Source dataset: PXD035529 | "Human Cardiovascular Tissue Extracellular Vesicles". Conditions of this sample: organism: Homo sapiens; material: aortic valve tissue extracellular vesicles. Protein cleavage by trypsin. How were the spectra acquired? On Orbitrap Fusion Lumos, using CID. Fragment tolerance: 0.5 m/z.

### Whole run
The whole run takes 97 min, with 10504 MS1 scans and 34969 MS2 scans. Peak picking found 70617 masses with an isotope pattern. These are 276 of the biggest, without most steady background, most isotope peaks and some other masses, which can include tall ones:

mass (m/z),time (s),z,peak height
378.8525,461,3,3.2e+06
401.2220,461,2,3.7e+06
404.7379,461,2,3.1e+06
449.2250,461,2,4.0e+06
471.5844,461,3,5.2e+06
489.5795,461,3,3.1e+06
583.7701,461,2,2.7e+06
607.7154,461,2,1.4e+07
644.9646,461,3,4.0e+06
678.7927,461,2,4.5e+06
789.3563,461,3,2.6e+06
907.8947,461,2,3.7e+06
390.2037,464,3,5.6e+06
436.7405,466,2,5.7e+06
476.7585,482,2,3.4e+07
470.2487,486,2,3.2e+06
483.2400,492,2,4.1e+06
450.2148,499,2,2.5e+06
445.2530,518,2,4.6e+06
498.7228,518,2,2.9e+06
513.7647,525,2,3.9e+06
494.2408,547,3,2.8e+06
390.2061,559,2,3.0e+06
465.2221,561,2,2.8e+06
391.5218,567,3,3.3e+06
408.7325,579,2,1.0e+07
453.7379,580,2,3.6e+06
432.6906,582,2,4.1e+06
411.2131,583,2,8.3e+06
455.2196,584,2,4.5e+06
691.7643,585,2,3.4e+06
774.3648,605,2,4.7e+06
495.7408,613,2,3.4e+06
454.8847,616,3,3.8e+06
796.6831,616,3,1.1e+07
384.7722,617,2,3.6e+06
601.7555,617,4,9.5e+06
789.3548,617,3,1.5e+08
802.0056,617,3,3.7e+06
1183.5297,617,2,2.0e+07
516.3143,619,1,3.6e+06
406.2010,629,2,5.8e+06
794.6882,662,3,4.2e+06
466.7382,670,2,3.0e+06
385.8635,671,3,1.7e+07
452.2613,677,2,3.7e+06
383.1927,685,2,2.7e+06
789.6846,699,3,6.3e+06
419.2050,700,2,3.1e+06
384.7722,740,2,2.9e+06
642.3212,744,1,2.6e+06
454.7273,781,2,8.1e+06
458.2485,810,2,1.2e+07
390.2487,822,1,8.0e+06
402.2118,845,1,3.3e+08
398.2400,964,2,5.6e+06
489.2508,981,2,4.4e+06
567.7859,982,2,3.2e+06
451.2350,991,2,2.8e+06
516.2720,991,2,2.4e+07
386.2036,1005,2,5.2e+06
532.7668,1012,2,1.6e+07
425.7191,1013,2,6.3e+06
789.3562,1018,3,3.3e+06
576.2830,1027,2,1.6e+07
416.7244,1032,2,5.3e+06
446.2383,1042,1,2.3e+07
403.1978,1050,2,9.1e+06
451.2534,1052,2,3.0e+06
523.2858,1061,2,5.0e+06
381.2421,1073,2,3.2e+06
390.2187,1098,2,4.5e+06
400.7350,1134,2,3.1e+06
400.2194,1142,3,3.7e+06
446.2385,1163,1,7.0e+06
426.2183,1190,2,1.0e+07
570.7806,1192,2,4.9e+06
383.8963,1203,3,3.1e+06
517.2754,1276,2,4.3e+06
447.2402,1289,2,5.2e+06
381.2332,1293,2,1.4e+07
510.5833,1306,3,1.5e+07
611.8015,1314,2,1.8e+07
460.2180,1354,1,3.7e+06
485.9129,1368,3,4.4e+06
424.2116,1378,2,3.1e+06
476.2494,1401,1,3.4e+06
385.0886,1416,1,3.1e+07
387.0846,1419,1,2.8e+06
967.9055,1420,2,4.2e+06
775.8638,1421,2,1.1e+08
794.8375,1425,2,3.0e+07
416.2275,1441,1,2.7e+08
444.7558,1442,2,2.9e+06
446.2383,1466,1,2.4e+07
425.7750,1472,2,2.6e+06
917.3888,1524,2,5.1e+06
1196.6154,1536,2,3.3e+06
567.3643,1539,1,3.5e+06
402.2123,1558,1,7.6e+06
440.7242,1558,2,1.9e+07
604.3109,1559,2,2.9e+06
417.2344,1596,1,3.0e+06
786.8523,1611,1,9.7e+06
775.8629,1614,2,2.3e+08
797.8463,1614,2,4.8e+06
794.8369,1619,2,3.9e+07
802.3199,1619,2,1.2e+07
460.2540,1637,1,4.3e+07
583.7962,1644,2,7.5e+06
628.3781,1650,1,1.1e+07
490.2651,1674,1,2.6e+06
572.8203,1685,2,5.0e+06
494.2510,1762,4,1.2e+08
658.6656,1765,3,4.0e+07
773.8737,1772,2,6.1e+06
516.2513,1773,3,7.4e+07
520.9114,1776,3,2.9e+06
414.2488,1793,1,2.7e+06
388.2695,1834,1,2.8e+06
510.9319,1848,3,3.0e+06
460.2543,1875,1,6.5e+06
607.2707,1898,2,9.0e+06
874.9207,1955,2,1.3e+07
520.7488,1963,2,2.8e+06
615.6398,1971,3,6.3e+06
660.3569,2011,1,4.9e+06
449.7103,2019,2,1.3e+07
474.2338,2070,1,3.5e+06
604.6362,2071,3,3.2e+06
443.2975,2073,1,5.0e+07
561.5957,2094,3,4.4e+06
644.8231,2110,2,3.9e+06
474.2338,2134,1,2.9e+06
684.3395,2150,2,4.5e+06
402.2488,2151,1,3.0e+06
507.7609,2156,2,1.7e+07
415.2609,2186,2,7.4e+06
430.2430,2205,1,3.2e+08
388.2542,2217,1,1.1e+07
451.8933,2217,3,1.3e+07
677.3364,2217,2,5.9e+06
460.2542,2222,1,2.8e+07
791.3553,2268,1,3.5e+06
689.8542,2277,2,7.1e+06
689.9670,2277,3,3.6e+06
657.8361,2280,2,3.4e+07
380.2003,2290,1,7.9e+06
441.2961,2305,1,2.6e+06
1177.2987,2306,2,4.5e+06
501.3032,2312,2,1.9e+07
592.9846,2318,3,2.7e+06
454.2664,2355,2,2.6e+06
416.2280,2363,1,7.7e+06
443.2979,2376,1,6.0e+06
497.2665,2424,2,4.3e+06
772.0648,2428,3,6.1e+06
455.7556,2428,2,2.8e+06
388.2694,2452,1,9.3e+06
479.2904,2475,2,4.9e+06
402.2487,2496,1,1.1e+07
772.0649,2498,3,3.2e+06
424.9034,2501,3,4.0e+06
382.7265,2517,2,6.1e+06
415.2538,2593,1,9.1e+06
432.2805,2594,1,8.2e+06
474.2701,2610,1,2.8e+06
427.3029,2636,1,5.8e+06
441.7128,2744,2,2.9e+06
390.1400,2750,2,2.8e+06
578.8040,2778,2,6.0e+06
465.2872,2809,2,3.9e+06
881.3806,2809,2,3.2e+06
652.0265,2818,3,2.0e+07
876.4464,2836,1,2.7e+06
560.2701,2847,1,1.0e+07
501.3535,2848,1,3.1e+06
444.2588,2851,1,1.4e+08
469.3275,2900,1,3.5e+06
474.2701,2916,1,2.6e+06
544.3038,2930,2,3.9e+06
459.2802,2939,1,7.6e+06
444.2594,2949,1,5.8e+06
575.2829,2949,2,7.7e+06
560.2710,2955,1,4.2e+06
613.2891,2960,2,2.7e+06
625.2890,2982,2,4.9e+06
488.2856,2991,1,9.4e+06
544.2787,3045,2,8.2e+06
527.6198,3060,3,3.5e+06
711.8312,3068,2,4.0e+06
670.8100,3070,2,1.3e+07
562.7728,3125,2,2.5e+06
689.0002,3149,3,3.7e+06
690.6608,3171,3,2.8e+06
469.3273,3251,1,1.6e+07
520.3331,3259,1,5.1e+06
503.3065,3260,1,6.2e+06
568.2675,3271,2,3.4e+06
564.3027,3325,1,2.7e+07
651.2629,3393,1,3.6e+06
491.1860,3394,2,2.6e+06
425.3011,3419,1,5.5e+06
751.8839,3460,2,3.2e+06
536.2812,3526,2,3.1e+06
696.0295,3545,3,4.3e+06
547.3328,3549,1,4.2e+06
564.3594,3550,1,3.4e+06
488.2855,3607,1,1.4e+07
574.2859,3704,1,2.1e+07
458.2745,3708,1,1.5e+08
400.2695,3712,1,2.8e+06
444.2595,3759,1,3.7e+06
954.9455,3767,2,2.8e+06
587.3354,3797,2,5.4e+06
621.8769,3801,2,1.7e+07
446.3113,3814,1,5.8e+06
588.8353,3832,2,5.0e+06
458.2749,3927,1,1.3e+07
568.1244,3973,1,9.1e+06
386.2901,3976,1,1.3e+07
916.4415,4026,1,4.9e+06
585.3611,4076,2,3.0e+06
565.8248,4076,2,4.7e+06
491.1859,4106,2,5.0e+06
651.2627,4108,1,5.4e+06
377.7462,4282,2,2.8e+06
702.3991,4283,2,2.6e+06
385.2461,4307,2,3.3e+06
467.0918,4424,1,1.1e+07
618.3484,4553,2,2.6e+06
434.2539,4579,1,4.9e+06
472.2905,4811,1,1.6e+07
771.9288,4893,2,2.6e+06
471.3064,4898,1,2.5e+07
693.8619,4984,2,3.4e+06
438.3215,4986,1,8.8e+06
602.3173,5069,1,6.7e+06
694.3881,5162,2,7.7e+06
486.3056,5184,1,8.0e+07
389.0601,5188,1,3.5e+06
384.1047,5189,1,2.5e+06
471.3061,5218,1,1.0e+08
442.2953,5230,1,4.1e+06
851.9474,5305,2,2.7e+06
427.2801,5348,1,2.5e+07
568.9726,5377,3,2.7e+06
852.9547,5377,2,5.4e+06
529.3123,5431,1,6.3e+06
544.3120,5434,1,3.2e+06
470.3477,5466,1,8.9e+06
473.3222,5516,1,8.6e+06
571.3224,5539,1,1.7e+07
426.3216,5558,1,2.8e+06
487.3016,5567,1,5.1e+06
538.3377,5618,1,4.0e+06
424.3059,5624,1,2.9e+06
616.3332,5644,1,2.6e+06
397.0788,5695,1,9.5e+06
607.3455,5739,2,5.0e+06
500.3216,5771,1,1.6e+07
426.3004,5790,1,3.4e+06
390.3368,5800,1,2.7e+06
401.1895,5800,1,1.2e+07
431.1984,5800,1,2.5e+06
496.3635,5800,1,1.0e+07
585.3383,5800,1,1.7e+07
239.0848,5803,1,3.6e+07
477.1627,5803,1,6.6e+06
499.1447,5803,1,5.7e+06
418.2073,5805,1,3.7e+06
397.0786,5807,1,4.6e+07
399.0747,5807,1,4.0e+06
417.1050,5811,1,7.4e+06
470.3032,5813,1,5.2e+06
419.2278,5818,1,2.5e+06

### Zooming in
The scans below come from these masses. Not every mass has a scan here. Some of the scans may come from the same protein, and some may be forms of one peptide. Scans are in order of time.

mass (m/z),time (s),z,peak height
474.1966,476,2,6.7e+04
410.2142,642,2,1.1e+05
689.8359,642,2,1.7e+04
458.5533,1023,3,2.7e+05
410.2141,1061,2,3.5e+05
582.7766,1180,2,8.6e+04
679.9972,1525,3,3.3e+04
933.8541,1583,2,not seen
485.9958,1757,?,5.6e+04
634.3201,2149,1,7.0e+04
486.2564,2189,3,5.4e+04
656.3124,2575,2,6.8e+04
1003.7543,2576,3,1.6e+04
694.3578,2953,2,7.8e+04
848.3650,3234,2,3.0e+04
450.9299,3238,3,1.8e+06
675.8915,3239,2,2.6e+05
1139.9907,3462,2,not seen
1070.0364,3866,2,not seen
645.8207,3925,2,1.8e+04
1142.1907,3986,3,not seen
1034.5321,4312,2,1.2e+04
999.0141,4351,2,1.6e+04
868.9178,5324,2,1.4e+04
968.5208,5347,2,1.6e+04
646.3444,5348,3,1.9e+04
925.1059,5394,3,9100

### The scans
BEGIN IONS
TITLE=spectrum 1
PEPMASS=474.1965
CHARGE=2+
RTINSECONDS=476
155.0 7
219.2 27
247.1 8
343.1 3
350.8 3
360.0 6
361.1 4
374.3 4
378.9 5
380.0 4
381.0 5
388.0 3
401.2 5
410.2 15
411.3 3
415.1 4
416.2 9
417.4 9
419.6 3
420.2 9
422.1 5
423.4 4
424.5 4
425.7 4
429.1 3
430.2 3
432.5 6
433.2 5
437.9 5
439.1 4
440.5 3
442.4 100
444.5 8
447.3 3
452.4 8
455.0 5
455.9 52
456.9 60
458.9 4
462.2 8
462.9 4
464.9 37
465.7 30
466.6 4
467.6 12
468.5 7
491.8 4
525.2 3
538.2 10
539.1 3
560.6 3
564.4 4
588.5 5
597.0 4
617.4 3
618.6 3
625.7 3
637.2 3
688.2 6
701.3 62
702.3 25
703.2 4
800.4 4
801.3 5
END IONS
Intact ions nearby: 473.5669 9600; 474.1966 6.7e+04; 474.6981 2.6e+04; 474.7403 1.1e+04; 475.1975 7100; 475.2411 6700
Peptide matches:
1. M(ox)VYDM(ox)EK, probability 0.98
Source protein: Nicastrin (NCSTN, Q92542)
Ion assignments: [(701.3, "y5+"), (464.9, "prec-H2O++"), (219.2, "a2+"), (702.3, "y5+ isotope"), (410.2, "b3+"), (538.2, "y4+"), (247.1, "b2+"), (801.3, "b6+"), (800.4, "y6+"), (539.1, "y4+ isotope"), (525.2, "b4+"), (411.3, "b3+ isotope")]

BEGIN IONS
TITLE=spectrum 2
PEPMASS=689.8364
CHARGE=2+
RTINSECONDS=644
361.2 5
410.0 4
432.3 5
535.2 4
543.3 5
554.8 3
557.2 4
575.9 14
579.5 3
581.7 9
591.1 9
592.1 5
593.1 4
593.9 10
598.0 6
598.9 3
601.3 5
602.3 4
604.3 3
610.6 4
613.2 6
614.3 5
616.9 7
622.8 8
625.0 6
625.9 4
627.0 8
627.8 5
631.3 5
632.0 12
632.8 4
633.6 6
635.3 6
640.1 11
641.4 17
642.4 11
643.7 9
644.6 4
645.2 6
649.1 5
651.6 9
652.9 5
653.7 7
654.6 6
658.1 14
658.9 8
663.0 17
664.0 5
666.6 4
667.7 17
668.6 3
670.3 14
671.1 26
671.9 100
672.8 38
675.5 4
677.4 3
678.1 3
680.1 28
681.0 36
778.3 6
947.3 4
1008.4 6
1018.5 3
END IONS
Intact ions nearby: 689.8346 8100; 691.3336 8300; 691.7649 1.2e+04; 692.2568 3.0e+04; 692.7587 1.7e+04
Peptide matches:
1. VVATTQ(deam)M(ox)QAADAR, probability 0.95
Source protein: Aminopeptidase N (ANPEP, P15144)
Ion assignments: [(681.0, "prec-H2O++"), (591.1, "y11++"), (778.3, "y7+"), (1008.4, "y9+"), (631.3, "y6+"), (601.3, "b6+"), (361.2, "y3+"), (432.3, "y4+"), (947.3, "b9+"), (1018.5, "b10+")]

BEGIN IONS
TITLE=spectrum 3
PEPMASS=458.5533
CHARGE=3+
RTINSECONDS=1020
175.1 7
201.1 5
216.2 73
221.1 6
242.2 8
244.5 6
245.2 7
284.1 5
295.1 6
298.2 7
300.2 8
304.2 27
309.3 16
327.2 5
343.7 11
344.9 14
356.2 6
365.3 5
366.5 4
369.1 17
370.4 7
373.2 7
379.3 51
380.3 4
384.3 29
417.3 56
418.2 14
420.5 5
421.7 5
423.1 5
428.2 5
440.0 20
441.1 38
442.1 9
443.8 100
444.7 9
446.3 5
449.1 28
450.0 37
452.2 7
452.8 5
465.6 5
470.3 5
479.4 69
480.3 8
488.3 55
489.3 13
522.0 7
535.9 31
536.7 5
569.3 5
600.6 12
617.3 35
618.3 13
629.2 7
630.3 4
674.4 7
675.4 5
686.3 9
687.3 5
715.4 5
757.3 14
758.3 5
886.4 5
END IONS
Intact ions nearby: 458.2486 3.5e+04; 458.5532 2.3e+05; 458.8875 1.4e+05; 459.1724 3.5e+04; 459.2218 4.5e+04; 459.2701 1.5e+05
Peptide matches:
1. AEAEVWAQANER, probability 0.90
Source protein: Uncharacterized protein C6orf163 (C6orf163, Q5TEZ5)
Ion assignments: [(379.3, "b7++"), (617.3, "y5+"), (535.9, "b10++"), (304.2, "y2+"), (309.3, "y5++"), (344.9, "y6++"), (418.2, "y3+"), (757.3, "b7+"), (618.3, "y5+ isotope"), (489.3, "y4+"), (600.6, "b11++"), (343.7, "b6++"), (686.3, "b6+"), (175.1, "y1+"), (373.2, "a4+"), (758.3, "b7+ isotope"), (201.1, "b2+"), (687.3, "b6+ isotope")]

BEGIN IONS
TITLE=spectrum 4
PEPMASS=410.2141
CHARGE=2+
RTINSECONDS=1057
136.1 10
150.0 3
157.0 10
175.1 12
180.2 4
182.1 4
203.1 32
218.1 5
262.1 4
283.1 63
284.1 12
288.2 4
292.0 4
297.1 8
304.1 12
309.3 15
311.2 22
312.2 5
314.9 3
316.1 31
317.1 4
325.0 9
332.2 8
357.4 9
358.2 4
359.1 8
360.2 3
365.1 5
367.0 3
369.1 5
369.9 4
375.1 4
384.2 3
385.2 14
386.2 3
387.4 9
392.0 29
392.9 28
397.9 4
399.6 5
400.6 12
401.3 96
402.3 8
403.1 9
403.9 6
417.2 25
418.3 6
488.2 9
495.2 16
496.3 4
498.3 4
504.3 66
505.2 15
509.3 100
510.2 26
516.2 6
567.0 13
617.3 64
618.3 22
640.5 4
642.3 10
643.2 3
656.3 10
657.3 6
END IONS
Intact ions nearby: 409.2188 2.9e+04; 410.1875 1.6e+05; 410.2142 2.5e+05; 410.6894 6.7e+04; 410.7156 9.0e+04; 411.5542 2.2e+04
Peptide matches:
1. SDLSLER, probability 0.90
Source protein: Prostaglandin F2 receptor negative regulator (PTGFRN, Q9P2B2)
Ion assignments: [(401.3, "prec-H2O++"), (504.3, "y4+"), (617.3, "y5+"), (203.1, "b2+"), (316.1, "b3+"), (417.2, "y3+"), (618.3, "y5+ isotope"), (505.2, "y4+ isotope"), (309.3, "y5++"), (385.2, "b4-H2O+"), (175.1, "y1+ or a2+"), (304.1, "y2+"), (157.0, "y1-H2O+"), (403.1, "b4+"), (418.3, "y3+ isotope"), (516.2, "b5+"), (498.3, "b5-H2O+"), (375.1, "a4+"), (288.2, "a3+"), (386.2, "b4-H2O+ isotope")]

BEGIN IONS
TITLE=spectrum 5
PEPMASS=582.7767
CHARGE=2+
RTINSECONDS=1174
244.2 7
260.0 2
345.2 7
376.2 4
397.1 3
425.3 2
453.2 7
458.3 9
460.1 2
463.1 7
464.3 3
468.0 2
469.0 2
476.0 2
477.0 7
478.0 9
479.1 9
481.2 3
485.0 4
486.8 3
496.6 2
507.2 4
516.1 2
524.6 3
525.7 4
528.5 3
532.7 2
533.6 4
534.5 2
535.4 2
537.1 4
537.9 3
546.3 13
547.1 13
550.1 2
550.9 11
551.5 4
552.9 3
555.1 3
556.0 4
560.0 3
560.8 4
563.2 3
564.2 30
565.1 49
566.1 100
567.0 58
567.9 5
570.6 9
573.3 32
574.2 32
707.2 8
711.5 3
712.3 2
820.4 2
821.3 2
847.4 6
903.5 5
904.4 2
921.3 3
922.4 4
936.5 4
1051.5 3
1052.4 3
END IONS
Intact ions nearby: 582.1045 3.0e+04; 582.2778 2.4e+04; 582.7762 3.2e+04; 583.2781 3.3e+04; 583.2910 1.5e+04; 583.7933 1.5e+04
Peptide matches:
1. LN(deam)SEM(ox)DITPK, probability 0.98
Source protein: Myoferlin (MYOF, Q9NZM1)
Ion assignments: [(573.3, "y5+"), (564.2, "a5+"), (458.3, "y4+"), (707.2, "b6+"), (345.2, "y3+"), (244.2, "y2+"), (936.5, "y8+"), (1051.5, "y9+"), (921.3, "b8+"), (820.4, "b7+")]

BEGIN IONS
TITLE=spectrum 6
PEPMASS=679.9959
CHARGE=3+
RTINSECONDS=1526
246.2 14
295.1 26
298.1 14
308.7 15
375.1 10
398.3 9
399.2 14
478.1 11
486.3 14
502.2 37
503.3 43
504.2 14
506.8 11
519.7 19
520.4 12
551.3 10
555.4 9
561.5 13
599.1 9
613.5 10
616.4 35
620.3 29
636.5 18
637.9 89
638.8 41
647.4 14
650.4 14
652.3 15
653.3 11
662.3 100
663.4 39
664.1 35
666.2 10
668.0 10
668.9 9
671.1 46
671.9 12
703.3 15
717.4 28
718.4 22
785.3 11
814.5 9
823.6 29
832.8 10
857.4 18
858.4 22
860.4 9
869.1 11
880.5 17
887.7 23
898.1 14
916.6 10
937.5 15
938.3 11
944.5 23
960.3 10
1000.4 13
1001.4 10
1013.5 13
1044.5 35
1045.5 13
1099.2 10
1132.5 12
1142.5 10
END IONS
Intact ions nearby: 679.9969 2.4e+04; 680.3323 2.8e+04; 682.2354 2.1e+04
Peptide matches:
1. LKEDAQEGETGYTLQEAR, probability 0.99
Source protein: Phage structural protein (NCTC503_02171, A0A4V6KEY6, Hathewaya histolytica)
Ion assignments: [(503.3, "y4+"), (616.4, "y5+"), (717.4, "y6+"), (519.7, "y9++"), (880.5, "y7+"), (652.3, "b12-H2O++"), (937.5, "y8+"), (504.2, "y4+ isotope"), (246.2, "y2+"), (486.3, "b4+"), (1000.4, "b9+"), (938.3, "y8+ isotope"), (375.1, "y3+"), (1001.4, "b9+ isotope"), (551.3, "b10++"), (814.5, "b7+")]

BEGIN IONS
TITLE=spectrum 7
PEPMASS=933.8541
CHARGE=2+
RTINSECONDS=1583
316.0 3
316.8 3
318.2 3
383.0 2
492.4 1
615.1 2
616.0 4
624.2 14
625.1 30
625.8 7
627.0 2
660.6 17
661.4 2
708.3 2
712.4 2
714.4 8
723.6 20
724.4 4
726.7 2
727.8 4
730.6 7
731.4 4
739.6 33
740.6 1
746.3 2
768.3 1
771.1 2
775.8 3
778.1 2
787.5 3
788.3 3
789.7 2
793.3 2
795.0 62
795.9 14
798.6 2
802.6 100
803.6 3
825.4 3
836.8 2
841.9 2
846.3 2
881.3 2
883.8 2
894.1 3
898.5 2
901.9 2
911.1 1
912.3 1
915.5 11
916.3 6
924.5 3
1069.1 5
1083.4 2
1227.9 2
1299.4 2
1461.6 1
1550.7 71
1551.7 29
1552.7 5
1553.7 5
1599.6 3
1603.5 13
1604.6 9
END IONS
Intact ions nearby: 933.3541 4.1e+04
Peptide matches: none found

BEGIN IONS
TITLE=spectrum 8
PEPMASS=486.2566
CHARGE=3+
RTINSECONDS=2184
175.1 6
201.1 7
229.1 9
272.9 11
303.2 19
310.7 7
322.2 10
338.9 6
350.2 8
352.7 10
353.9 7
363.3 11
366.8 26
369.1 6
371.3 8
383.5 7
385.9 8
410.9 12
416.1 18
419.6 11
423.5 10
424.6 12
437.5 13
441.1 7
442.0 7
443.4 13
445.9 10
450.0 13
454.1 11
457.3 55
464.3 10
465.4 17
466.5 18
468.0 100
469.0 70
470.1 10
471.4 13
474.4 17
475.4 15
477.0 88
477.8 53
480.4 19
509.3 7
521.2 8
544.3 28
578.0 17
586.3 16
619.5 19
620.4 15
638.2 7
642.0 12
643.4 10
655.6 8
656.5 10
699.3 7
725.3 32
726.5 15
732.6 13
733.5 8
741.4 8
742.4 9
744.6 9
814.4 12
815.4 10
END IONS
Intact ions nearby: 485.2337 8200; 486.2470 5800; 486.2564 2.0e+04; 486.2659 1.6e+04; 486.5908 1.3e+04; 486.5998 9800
Peptide matches:
1. HVYGELDVQIQR, probability 0.99
Source protein: Coagulation factor XIII A chain (F13A1, P00488)
Ion assignments: [(457.3, "b4+ or b8++"), (544.3, "y4+"), (480.4, "prec-H2O+++"), (303.2, "y2+"), (416.1, "y3+"), (578.0, "b10++"), (586.3, "b5+"), (642.0, "b11++"), (814.4, "b7+"), (643.4, "y5+"), (229.1, "b4++"), (350.2, "b6++"), (741.4, "y6-NH3+"), (699.3, "b6+"), (175.1, "y1+")]

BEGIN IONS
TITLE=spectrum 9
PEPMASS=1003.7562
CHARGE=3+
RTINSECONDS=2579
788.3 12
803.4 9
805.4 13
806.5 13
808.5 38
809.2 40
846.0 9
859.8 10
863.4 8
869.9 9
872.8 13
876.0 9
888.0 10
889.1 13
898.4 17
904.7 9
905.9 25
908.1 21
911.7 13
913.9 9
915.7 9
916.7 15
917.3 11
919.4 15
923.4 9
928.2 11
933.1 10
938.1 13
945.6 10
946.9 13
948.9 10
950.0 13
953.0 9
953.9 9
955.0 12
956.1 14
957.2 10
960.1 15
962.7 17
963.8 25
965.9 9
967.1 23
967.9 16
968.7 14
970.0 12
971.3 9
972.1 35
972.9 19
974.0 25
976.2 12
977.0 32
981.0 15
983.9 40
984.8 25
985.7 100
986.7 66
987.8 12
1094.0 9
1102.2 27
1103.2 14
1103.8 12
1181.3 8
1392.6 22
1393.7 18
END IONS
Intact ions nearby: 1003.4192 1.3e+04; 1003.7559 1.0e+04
Peptide matches:
1. VYELSNVQEDSQPM(ox)CYSNCPDGQSTAK, probability 0.70
2. anything else, probability 0.30
Source protein: Intercellular adhesion molecule 1 (ICAM1, P05362), if the peptide is right
Ion assignments: [(809.2, "y15++"), (1392.6, "b12+"), (1393.7, "b12+ isotope"), (805.4, "b7+"), (803.4, "y8+")]

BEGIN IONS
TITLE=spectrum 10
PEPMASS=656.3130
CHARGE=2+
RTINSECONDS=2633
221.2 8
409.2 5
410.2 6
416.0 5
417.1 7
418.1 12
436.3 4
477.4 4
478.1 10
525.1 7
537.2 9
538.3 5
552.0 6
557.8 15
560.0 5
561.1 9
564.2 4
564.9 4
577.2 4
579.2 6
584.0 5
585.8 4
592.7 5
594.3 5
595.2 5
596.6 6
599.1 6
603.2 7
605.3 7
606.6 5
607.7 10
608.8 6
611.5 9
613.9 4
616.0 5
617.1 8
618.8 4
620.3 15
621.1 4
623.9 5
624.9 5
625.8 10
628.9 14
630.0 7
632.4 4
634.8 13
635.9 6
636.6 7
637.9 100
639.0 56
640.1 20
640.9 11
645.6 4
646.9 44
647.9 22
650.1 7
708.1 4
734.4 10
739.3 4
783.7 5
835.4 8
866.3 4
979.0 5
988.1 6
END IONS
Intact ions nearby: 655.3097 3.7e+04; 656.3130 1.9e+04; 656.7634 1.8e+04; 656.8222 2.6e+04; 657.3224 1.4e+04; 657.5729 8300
Peptide matches: no reliable match

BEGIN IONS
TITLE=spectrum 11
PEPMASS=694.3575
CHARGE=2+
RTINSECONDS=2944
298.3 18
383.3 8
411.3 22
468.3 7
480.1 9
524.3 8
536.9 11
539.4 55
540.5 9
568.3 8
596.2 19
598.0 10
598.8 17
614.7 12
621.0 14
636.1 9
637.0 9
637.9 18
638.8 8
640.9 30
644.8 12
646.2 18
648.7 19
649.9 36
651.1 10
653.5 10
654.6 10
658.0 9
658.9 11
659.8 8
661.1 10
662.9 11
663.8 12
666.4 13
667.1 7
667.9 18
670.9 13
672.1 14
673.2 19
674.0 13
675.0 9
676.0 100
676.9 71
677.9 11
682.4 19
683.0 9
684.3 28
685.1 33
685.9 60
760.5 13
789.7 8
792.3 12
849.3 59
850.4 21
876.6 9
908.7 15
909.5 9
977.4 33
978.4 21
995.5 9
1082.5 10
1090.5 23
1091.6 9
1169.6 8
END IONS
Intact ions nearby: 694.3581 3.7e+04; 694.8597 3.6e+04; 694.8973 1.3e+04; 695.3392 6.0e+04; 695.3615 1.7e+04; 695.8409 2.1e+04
Peptide matches:
1. ALLLQGPSQSSSEA, probability 0.99
Source protein: Regulator of G-protein signaling 19 (RGS19, P49795)
Ion assignments: [(849.3, "y9+"), (539.4, "b5+"), (977.4, "y10+"), (685.1, "prec-H2O++"), (1090.5, "y11+"), (411.3, "b4+"), (978.4, "y10+ isotope"), (850.4, "y9+ isotope"), (596.2, "b6+"), (298.3, "b3+"), (908.7, "b9+"), (792.3, "y8+"), (1082.5, "b11+"), (480.1, "y5+"), (540.5, "b5+ isotope"), (995.5, "b10+"), (1091.6, "y11+ isotope"), (1169.6, "b12+"), (568.3, "a6+"), (383.3, "a4+")]

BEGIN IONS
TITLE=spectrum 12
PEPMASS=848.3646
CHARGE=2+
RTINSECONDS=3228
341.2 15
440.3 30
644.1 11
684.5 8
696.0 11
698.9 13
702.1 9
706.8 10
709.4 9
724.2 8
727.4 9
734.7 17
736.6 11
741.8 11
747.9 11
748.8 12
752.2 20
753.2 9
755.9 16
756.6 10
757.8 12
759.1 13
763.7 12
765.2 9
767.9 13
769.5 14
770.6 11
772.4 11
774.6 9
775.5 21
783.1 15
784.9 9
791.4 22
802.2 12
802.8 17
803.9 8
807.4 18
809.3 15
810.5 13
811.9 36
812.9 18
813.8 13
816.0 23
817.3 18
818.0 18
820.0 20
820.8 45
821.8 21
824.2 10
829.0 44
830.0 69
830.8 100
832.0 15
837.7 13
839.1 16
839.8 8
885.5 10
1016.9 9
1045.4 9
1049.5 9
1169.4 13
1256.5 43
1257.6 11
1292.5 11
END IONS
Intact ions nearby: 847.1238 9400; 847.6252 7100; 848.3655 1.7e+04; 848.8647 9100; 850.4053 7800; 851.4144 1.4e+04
Peptide matches:
1. NILVSDM(ox)EMNEQQE, probability 0.50
2. NILVSDMEM(ox)NEQQE, probability 0.40
Source protein: C-type mannose receptor 2 (MRC2, Q9UBG0)
Ion assignments, assuming the first: [(1256.5, "y10+"), (440.3, "b4+"), (341.2, "b3+"), (1169.4, "y9+"), (772.4, "b7-NH3+"), (1257.6, "y10+ isotope"), (1292.5, "b11+"), (1049.5, "b9+")]

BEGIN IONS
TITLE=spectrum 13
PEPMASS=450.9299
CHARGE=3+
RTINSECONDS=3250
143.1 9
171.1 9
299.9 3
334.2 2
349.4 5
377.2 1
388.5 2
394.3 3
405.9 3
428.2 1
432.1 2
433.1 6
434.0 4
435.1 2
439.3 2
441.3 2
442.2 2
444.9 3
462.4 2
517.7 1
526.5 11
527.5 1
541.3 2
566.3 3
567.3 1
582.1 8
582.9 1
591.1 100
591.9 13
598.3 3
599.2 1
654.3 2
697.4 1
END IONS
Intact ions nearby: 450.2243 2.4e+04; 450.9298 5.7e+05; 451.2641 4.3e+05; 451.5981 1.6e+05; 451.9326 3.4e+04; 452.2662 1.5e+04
Peptide matches:
1. GLEQLLVGGSHLK, probability 0.99
Source protein: Collagen alpha-1(VI) chain (COL6A1, P12109)
Ion assignments: [(591.1, "y11++"), (526.5, "y10++"), (143.1, "a2+"), (171.1, "b2+"), (349.4, "y7++"), (598.3, "y6+"), (299.9, "y6++"), (444.9, "prec-H2O+++"), (654.3, "b6+"), (462.4, "y9++"), (599.2, "y6+ isotope"), (697.4, "y7+")]

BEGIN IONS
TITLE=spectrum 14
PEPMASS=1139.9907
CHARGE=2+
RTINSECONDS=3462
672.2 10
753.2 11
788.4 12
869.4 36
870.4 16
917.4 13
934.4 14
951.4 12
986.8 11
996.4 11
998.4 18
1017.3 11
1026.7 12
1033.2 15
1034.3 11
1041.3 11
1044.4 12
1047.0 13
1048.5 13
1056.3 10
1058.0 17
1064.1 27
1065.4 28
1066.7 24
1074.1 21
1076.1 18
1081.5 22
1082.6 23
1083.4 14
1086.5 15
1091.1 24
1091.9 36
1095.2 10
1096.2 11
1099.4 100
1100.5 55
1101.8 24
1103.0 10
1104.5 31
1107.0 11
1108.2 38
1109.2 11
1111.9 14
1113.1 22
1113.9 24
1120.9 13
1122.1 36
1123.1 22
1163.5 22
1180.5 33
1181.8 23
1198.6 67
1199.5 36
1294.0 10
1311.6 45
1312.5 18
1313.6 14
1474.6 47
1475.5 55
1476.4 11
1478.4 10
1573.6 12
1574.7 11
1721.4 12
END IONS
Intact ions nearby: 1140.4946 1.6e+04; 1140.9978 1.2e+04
Peptide matches:
1. NNSDQM(ox)VYIVTEDTDDFTR, probability 0.90
Source protein: Phospholipid scramblase 4 (PLSCR4, Q9NRQ2)
Ion assignments: [(1099.4, "y9+"), (1198.6, "y10+"), (1100.5, "y9+ isotope"), (1474.6, "y12+"), (1311.6, "y11+"), (1199.5, "y10+ isotope"), (869.4, "y7+"), (1180.5, "b10+"), (1081.5, "b9+"), (1163.5, "b10-NH3+"), (998.4, "y8+"), (1312.5, "y11+ isotope"), (870.4, "y7+ isotope"), (951.4, "b8-NH3+"), (1573.6, "y13+"), (788.4, "b7-NH3+"), (1574.7, "y13+ isotope")]

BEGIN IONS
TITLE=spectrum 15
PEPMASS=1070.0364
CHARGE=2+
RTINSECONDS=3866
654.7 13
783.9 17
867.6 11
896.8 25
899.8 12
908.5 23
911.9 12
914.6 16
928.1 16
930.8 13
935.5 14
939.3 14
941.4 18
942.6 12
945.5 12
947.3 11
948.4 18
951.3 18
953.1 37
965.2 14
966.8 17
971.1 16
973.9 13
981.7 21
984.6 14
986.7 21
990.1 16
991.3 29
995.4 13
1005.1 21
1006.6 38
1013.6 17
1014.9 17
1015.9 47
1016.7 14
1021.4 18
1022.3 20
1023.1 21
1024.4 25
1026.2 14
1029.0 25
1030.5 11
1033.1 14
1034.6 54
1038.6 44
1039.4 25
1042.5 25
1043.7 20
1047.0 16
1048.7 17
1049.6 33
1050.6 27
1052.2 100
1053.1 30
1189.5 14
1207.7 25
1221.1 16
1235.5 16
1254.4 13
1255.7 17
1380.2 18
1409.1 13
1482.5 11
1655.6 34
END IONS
Peptide matches:
1. GTQVVGSDM(ox)TVTVEFTNPLK, probability 0.35
2. anything else, probability 0.65
Source protein: Coagulation factor XIII A chain (F13A1, P00488), if the peptide is right
Ion assignments: [(1048.7, "y9+"), (1030.5, "y9-H2O+")]

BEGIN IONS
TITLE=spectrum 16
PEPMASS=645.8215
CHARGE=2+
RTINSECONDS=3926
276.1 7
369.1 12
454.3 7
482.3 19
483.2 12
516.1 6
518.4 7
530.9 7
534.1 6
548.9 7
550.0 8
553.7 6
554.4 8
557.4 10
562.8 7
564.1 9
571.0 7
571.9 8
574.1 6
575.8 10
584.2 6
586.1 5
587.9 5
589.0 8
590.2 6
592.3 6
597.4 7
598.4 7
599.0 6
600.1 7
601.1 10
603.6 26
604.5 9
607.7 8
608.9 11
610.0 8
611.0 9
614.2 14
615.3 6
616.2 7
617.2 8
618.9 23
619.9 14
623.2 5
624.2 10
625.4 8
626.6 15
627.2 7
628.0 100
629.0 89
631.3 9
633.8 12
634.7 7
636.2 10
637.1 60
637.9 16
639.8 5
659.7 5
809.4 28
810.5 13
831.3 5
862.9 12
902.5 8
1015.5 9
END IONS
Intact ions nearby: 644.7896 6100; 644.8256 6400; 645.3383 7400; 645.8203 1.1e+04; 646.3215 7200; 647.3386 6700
Peptide matches:
1. (pyro)-QQEIYQELTR, probability 0.98
Source protein: CD209 antigen (CD209, Q9NNX6)
Ion assignments: [(637.1, "prec-H2O++"), (809.4, "y6+"), (482.3, "b4+"), (810.5, "y6+ isotope"), (369.1, "b3+"), (1015.5, "b8+"), (902.5, "b7+"), (454.3, "a4+"), (518.4, "y4+"), (627.2, "b5-H2O+"), (276.1, "y2+")]

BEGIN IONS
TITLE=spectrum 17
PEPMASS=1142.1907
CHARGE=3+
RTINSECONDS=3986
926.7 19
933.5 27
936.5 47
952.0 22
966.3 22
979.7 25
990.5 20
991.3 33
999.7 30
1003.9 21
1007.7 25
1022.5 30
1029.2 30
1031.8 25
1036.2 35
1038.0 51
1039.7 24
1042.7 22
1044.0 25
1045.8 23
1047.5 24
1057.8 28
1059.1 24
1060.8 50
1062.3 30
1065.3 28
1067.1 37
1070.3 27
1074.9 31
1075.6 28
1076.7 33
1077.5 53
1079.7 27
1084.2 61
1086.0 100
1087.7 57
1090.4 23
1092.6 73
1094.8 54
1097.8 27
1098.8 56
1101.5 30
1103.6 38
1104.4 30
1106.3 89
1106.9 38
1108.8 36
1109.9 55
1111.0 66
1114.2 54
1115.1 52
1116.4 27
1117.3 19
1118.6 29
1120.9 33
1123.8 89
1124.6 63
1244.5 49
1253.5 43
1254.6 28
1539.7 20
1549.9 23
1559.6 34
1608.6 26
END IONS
Peptide matches:
1. TVNPSHDTFM(ox)VSLNPGGDPSTPGYPSVDESFR picked at isotope +1, probability 0.50
2. TVNPSHDTFMVSLNP(ox)GGDPSTPGYPSVDESFR picked at isotope +1, probability 0.05
3. anything else, probability 0.45
Source protein: Inactive N-acetylated-alpha-linked acidic dipeptidase-like protein 2 (NAALADL2, Q58DX5), if the peptide is right
Ion assignments, assuming the first: [(1086.0, "b21++"), (1244.5, "b24++"), (936.5, "y8+"), (1253.5, "y11+"), (1559.6, "b14+"), (1254.6, "y11+ isotope"), (1090.4, "y21++")]

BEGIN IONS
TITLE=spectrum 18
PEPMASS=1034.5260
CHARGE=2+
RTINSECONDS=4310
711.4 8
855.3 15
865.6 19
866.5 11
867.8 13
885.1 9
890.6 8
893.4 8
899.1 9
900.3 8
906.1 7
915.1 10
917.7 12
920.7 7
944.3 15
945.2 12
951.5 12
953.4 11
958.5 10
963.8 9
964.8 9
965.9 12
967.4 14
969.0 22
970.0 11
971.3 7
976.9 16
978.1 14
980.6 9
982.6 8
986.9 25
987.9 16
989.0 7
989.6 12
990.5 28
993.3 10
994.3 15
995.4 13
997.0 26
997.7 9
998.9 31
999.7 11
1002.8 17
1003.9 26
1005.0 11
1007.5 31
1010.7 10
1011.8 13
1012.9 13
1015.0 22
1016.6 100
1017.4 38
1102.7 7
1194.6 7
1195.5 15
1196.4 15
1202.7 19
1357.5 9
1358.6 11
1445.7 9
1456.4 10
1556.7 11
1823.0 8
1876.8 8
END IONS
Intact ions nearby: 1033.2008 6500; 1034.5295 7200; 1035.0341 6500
Peptide matches:
1. GAQ(deam)AAIVVYDITNQETFAR, probability 0.25
2. GAQAAIVVYDITN(deam)QETFAR, probability 0.20
3. GAQAAIVVYDITNQ(deam)ETFAR, probability 0.15
4. anything else, probability 0.40
Source protein: Ras-related protein Rab-5B (RAB5B, P61020), if the peptide is right
Ion assignments, assuming the first: [(865.6, "y7+"), (989.6, "b10+"), (866.5, "y7+ isotope"), (1556.7, "b15-H2O+"), (1357.5, "y11+"), (1445.7, "b14+"), (1823.0, "b17+"), (711.4, "b8+"), (1876.8, "b18-NH3+"), (906.1, "y16++"), (1102.7, "b11+"), (1194.6, "y10+")]

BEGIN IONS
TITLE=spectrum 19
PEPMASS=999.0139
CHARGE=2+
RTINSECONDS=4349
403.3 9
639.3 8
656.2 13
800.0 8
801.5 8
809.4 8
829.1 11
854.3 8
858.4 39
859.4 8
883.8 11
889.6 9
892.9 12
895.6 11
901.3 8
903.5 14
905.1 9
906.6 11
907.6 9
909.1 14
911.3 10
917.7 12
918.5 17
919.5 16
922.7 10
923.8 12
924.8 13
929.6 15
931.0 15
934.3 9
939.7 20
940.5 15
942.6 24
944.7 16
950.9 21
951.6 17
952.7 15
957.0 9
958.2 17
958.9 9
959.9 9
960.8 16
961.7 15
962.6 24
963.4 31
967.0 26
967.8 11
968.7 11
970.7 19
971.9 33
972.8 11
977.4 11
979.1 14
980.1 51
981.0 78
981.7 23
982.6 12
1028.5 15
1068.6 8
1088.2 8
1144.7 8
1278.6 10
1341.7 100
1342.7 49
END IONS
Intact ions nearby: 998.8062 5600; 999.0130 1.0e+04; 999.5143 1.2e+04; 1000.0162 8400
Peptide matches:
1. INADELPTDVAGGEVLLDR, probability 0.90
Source protein: Spectrin alpha chain, erythrocytic 1 (SPTA1, P02549)
Ion assignments: [(1341.7, "y13+"), (1342.7, "y13+ isotope"), (858.4, "y8+"), (942.6, "y18++"), (929.6, "y9+"), (1028.5, "y10+"), (656.2, "b6+"), (403.3, "y3+"), (859.4, "y8+ isotope"), (854.3, "b8+"), (1068.6, "b10+"), (801.5, "y7+"), (639.3, "b6-NH3+")]

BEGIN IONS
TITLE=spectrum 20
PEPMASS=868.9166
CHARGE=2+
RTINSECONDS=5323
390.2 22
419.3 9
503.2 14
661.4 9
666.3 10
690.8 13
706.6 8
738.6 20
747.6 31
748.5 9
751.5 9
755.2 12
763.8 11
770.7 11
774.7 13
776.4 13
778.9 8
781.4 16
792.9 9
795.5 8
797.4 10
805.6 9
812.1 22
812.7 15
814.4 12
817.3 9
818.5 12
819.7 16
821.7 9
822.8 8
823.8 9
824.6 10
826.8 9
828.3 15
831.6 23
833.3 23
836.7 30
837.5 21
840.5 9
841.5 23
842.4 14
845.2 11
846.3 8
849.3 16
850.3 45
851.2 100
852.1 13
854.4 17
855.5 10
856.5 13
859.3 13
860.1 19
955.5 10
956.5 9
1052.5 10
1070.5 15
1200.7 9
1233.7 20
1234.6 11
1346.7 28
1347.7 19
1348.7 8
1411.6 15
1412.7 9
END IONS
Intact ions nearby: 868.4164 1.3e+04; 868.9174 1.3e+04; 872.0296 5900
Peptide matches:
1. IPNPDFFEDLEPFR picked at isotope +1, probability 0.30
2. IPN(deam)PDFFEDLEPFR, probability 0.25
3. anything else, probability 0.45
Source protein: Calnexin (CANX, P27824), if the peptide is right
Ion assignments, assuming the first: [(812.1, "y13++"), (1411.6, "y11+"), (776.4, "y6+"), (814.4, "b7-NH3+"), (1052.5, "y8+"), (666.3, "b6-H2O+"), (661.4, "y5+"), (1412.7, "y11+ isotope"), (419.3, "y3+"), (706.6, "y11++")]

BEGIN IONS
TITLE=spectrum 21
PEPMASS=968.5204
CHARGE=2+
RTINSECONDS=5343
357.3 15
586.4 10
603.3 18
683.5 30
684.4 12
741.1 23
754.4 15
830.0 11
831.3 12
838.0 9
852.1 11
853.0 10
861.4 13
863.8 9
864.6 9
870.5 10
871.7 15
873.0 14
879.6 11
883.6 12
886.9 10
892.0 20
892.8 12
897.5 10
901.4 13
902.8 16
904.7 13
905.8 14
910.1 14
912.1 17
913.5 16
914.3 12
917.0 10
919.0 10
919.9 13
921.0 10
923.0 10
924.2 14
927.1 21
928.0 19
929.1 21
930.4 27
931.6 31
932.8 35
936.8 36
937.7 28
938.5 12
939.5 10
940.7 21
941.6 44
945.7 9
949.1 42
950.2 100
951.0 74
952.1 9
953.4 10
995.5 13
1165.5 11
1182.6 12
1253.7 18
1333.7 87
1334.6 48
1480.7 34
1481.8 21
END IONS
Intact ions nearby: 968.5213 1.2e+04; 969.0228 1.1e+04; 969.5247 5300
Peptide matches:
1. NEIVFPAGILQAPFYTR, probability 0.99
Source protein: Endothelin-converting enzyme 1 (ECE1, P42892)
Ion assignments: [(1333.7, "y12+"), (1334.6, "y12+ isotope"), (941.6, "b9+"), (1480.7, "y13+"), (683.5, "y5+"), (741.1, "y13++"), (1481.8, "y13+ isotope"), (1253.7, "b12+"), (603.3, "b5+"), (754.4, "y6+ or b7-NH3+"), (357.3, "b3+"), (995.5, "y8+"), (1182.6, "b11+"), (684.4, "y5+ isotope"), (586.4, "y4+ or b5-NH3+")]

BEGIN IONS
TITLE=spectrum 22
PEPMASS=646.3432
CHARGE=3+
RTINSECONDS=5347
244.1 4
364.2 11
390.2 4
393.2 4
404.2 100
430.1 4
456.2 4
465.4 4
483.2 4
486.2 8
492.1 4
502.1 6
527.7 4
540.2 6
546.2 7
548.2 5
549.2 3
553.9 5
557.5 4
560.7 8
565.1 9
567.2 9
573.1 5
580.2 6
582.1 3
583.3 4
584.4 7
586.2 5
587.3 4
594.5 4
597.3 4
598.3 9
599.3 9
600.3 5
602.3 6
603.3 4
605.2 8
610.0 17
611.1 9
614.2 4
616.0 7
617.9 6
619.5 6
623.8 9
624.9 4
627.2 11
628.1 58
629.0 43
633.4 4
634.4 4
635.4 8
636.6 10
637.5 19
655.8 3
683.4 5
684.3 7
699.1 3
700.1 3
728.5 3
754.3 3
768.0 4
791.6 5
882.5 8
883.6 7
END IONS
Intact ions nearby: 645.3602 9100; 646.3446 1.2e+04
Peptide matches: no peptide assigned

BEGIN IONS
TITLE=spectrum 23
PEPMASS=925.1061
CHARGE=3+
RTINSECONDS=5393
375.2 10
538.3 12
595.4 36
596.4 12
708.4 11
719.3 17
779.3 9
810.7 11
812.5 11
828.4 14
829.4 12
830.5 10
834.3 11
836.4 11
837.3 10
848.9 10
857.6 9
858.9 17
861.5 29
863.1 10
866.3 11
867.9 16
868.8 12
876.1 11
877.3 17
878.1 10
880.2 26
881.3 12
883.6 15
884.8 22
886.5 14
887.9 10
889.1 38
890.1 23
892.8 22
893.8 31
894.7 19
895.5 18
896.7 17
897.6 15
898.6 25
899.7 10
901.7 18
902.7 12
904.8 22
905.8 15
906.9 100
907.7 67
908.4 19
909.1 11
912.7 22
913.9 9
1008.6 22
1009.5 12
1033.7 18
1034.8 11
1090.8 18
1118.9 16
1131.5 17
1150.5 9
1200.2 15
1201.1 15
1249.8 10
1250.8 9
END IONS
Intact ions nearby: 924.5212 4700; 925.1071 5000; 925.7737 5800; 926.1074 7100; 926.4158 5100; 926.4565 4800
Peptide matches:
1. LASAVDAM(ox)DFINDATDVNDALGYVTR, probability 0.90
Source protein: Collagen alpha-1(VI) chain (COL6A1, P12109)
Ion assignments: [(595.4, "y5+"), (1008.6, "y9+"), (1033.7, "b20++"), (1200.2, "b23++"), (883.6, "b17++"), (596.4, "y5+ isotope"), (1009.5, "y9+ isotope"), (538.3, "y4+"), (812.5, "y15++"), (708.4, "y6+"), (1249.8, "b24++"), (375.2, "y3+"), (1150.5, "b11+")]

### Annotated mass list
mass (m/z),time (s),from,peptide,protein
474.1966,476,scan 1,M(ox)VYDM(ox)EK,NCSTN
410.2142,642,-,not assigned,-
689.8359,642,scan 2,VVATTQ(deam)M(ox)QAADAR,ANPEP
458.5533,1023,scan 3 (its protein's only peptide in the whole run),AEAEVWAQANER,C6orf163 (rests on one peptide)
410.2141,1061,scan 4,SDLSLER,PTGFRN
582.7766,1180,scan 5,LN(deam)SEM(ox)DITPK,MYOF
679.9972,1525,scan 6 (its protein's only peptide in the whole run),LKEDAQEGETGYTLQEAR,Phage structural protein (A0A4V6KEY6) (rests on one peptide)
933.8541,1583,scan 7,not assigned,-
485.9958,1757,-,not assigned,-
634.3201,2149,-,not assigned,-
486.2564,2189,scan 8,HVYGELDVQIQR,F13A1
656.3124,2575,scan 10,not assigned,-
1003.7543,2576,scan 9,VYELSNVQEDSQPM(ox)CYSNCPDGQSTAK (uncertain),"ICAM1, if the peptide is right"
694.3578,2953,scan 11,ALLLQGPSQSSSEA,RGS19
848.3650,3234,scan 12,NILVSDM(ox)EMNEQQE (site uncertain),MRC2
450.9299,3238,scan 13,GLEQLLVGGSHLK,COL6A1
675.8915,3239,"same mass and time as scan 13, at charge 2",GLEQLLVGGSHLK,COL6A1
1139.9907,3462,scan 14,NNSDQM(ox)VYIVTEDTDDFTR,PLSCR4
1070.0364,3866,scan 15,GTQVVGSDM(ox)TVTVEFTNPLK (only a guess),"F13A1, if the peptide is right"
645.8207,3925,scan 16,(pyro)-QQEIYQELTR,CD209
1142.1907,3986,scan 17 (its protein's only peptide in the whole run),TVNPSHDTFM(ox)VSLNPGGDPSTPGYPSVDESFR picked at isotope +1 (uncertain),"NAALADL2, if the peptide is right (rests on one peptide)"
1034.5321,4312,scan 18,GAQ(deam)AAIVVYDITNQETFAR (only a guess),"RAB5B, if the peptide is right"
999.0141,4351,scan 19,INADELPTDVAGGEVLLDR,SPTA1
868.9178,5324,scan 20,IPNPDFFEDLEPFR picked at isotope +1 (only a guess),"CANX, if the peptide is right"
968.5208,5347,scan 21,NEIVFPAGILQAPFYTR,ECE1
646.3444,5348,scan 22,not assigned,-
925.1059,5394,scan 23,LASAVDAM(ox)DFINDATDVNDALGYVTR,COL6A1

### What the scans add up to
- Scans 13 and 23: 2 peptides of Collagen alpha-1(VI) chain (COL6A1, P12109). These scans cover residues 136-148 and 900-925 of its 1028 residues.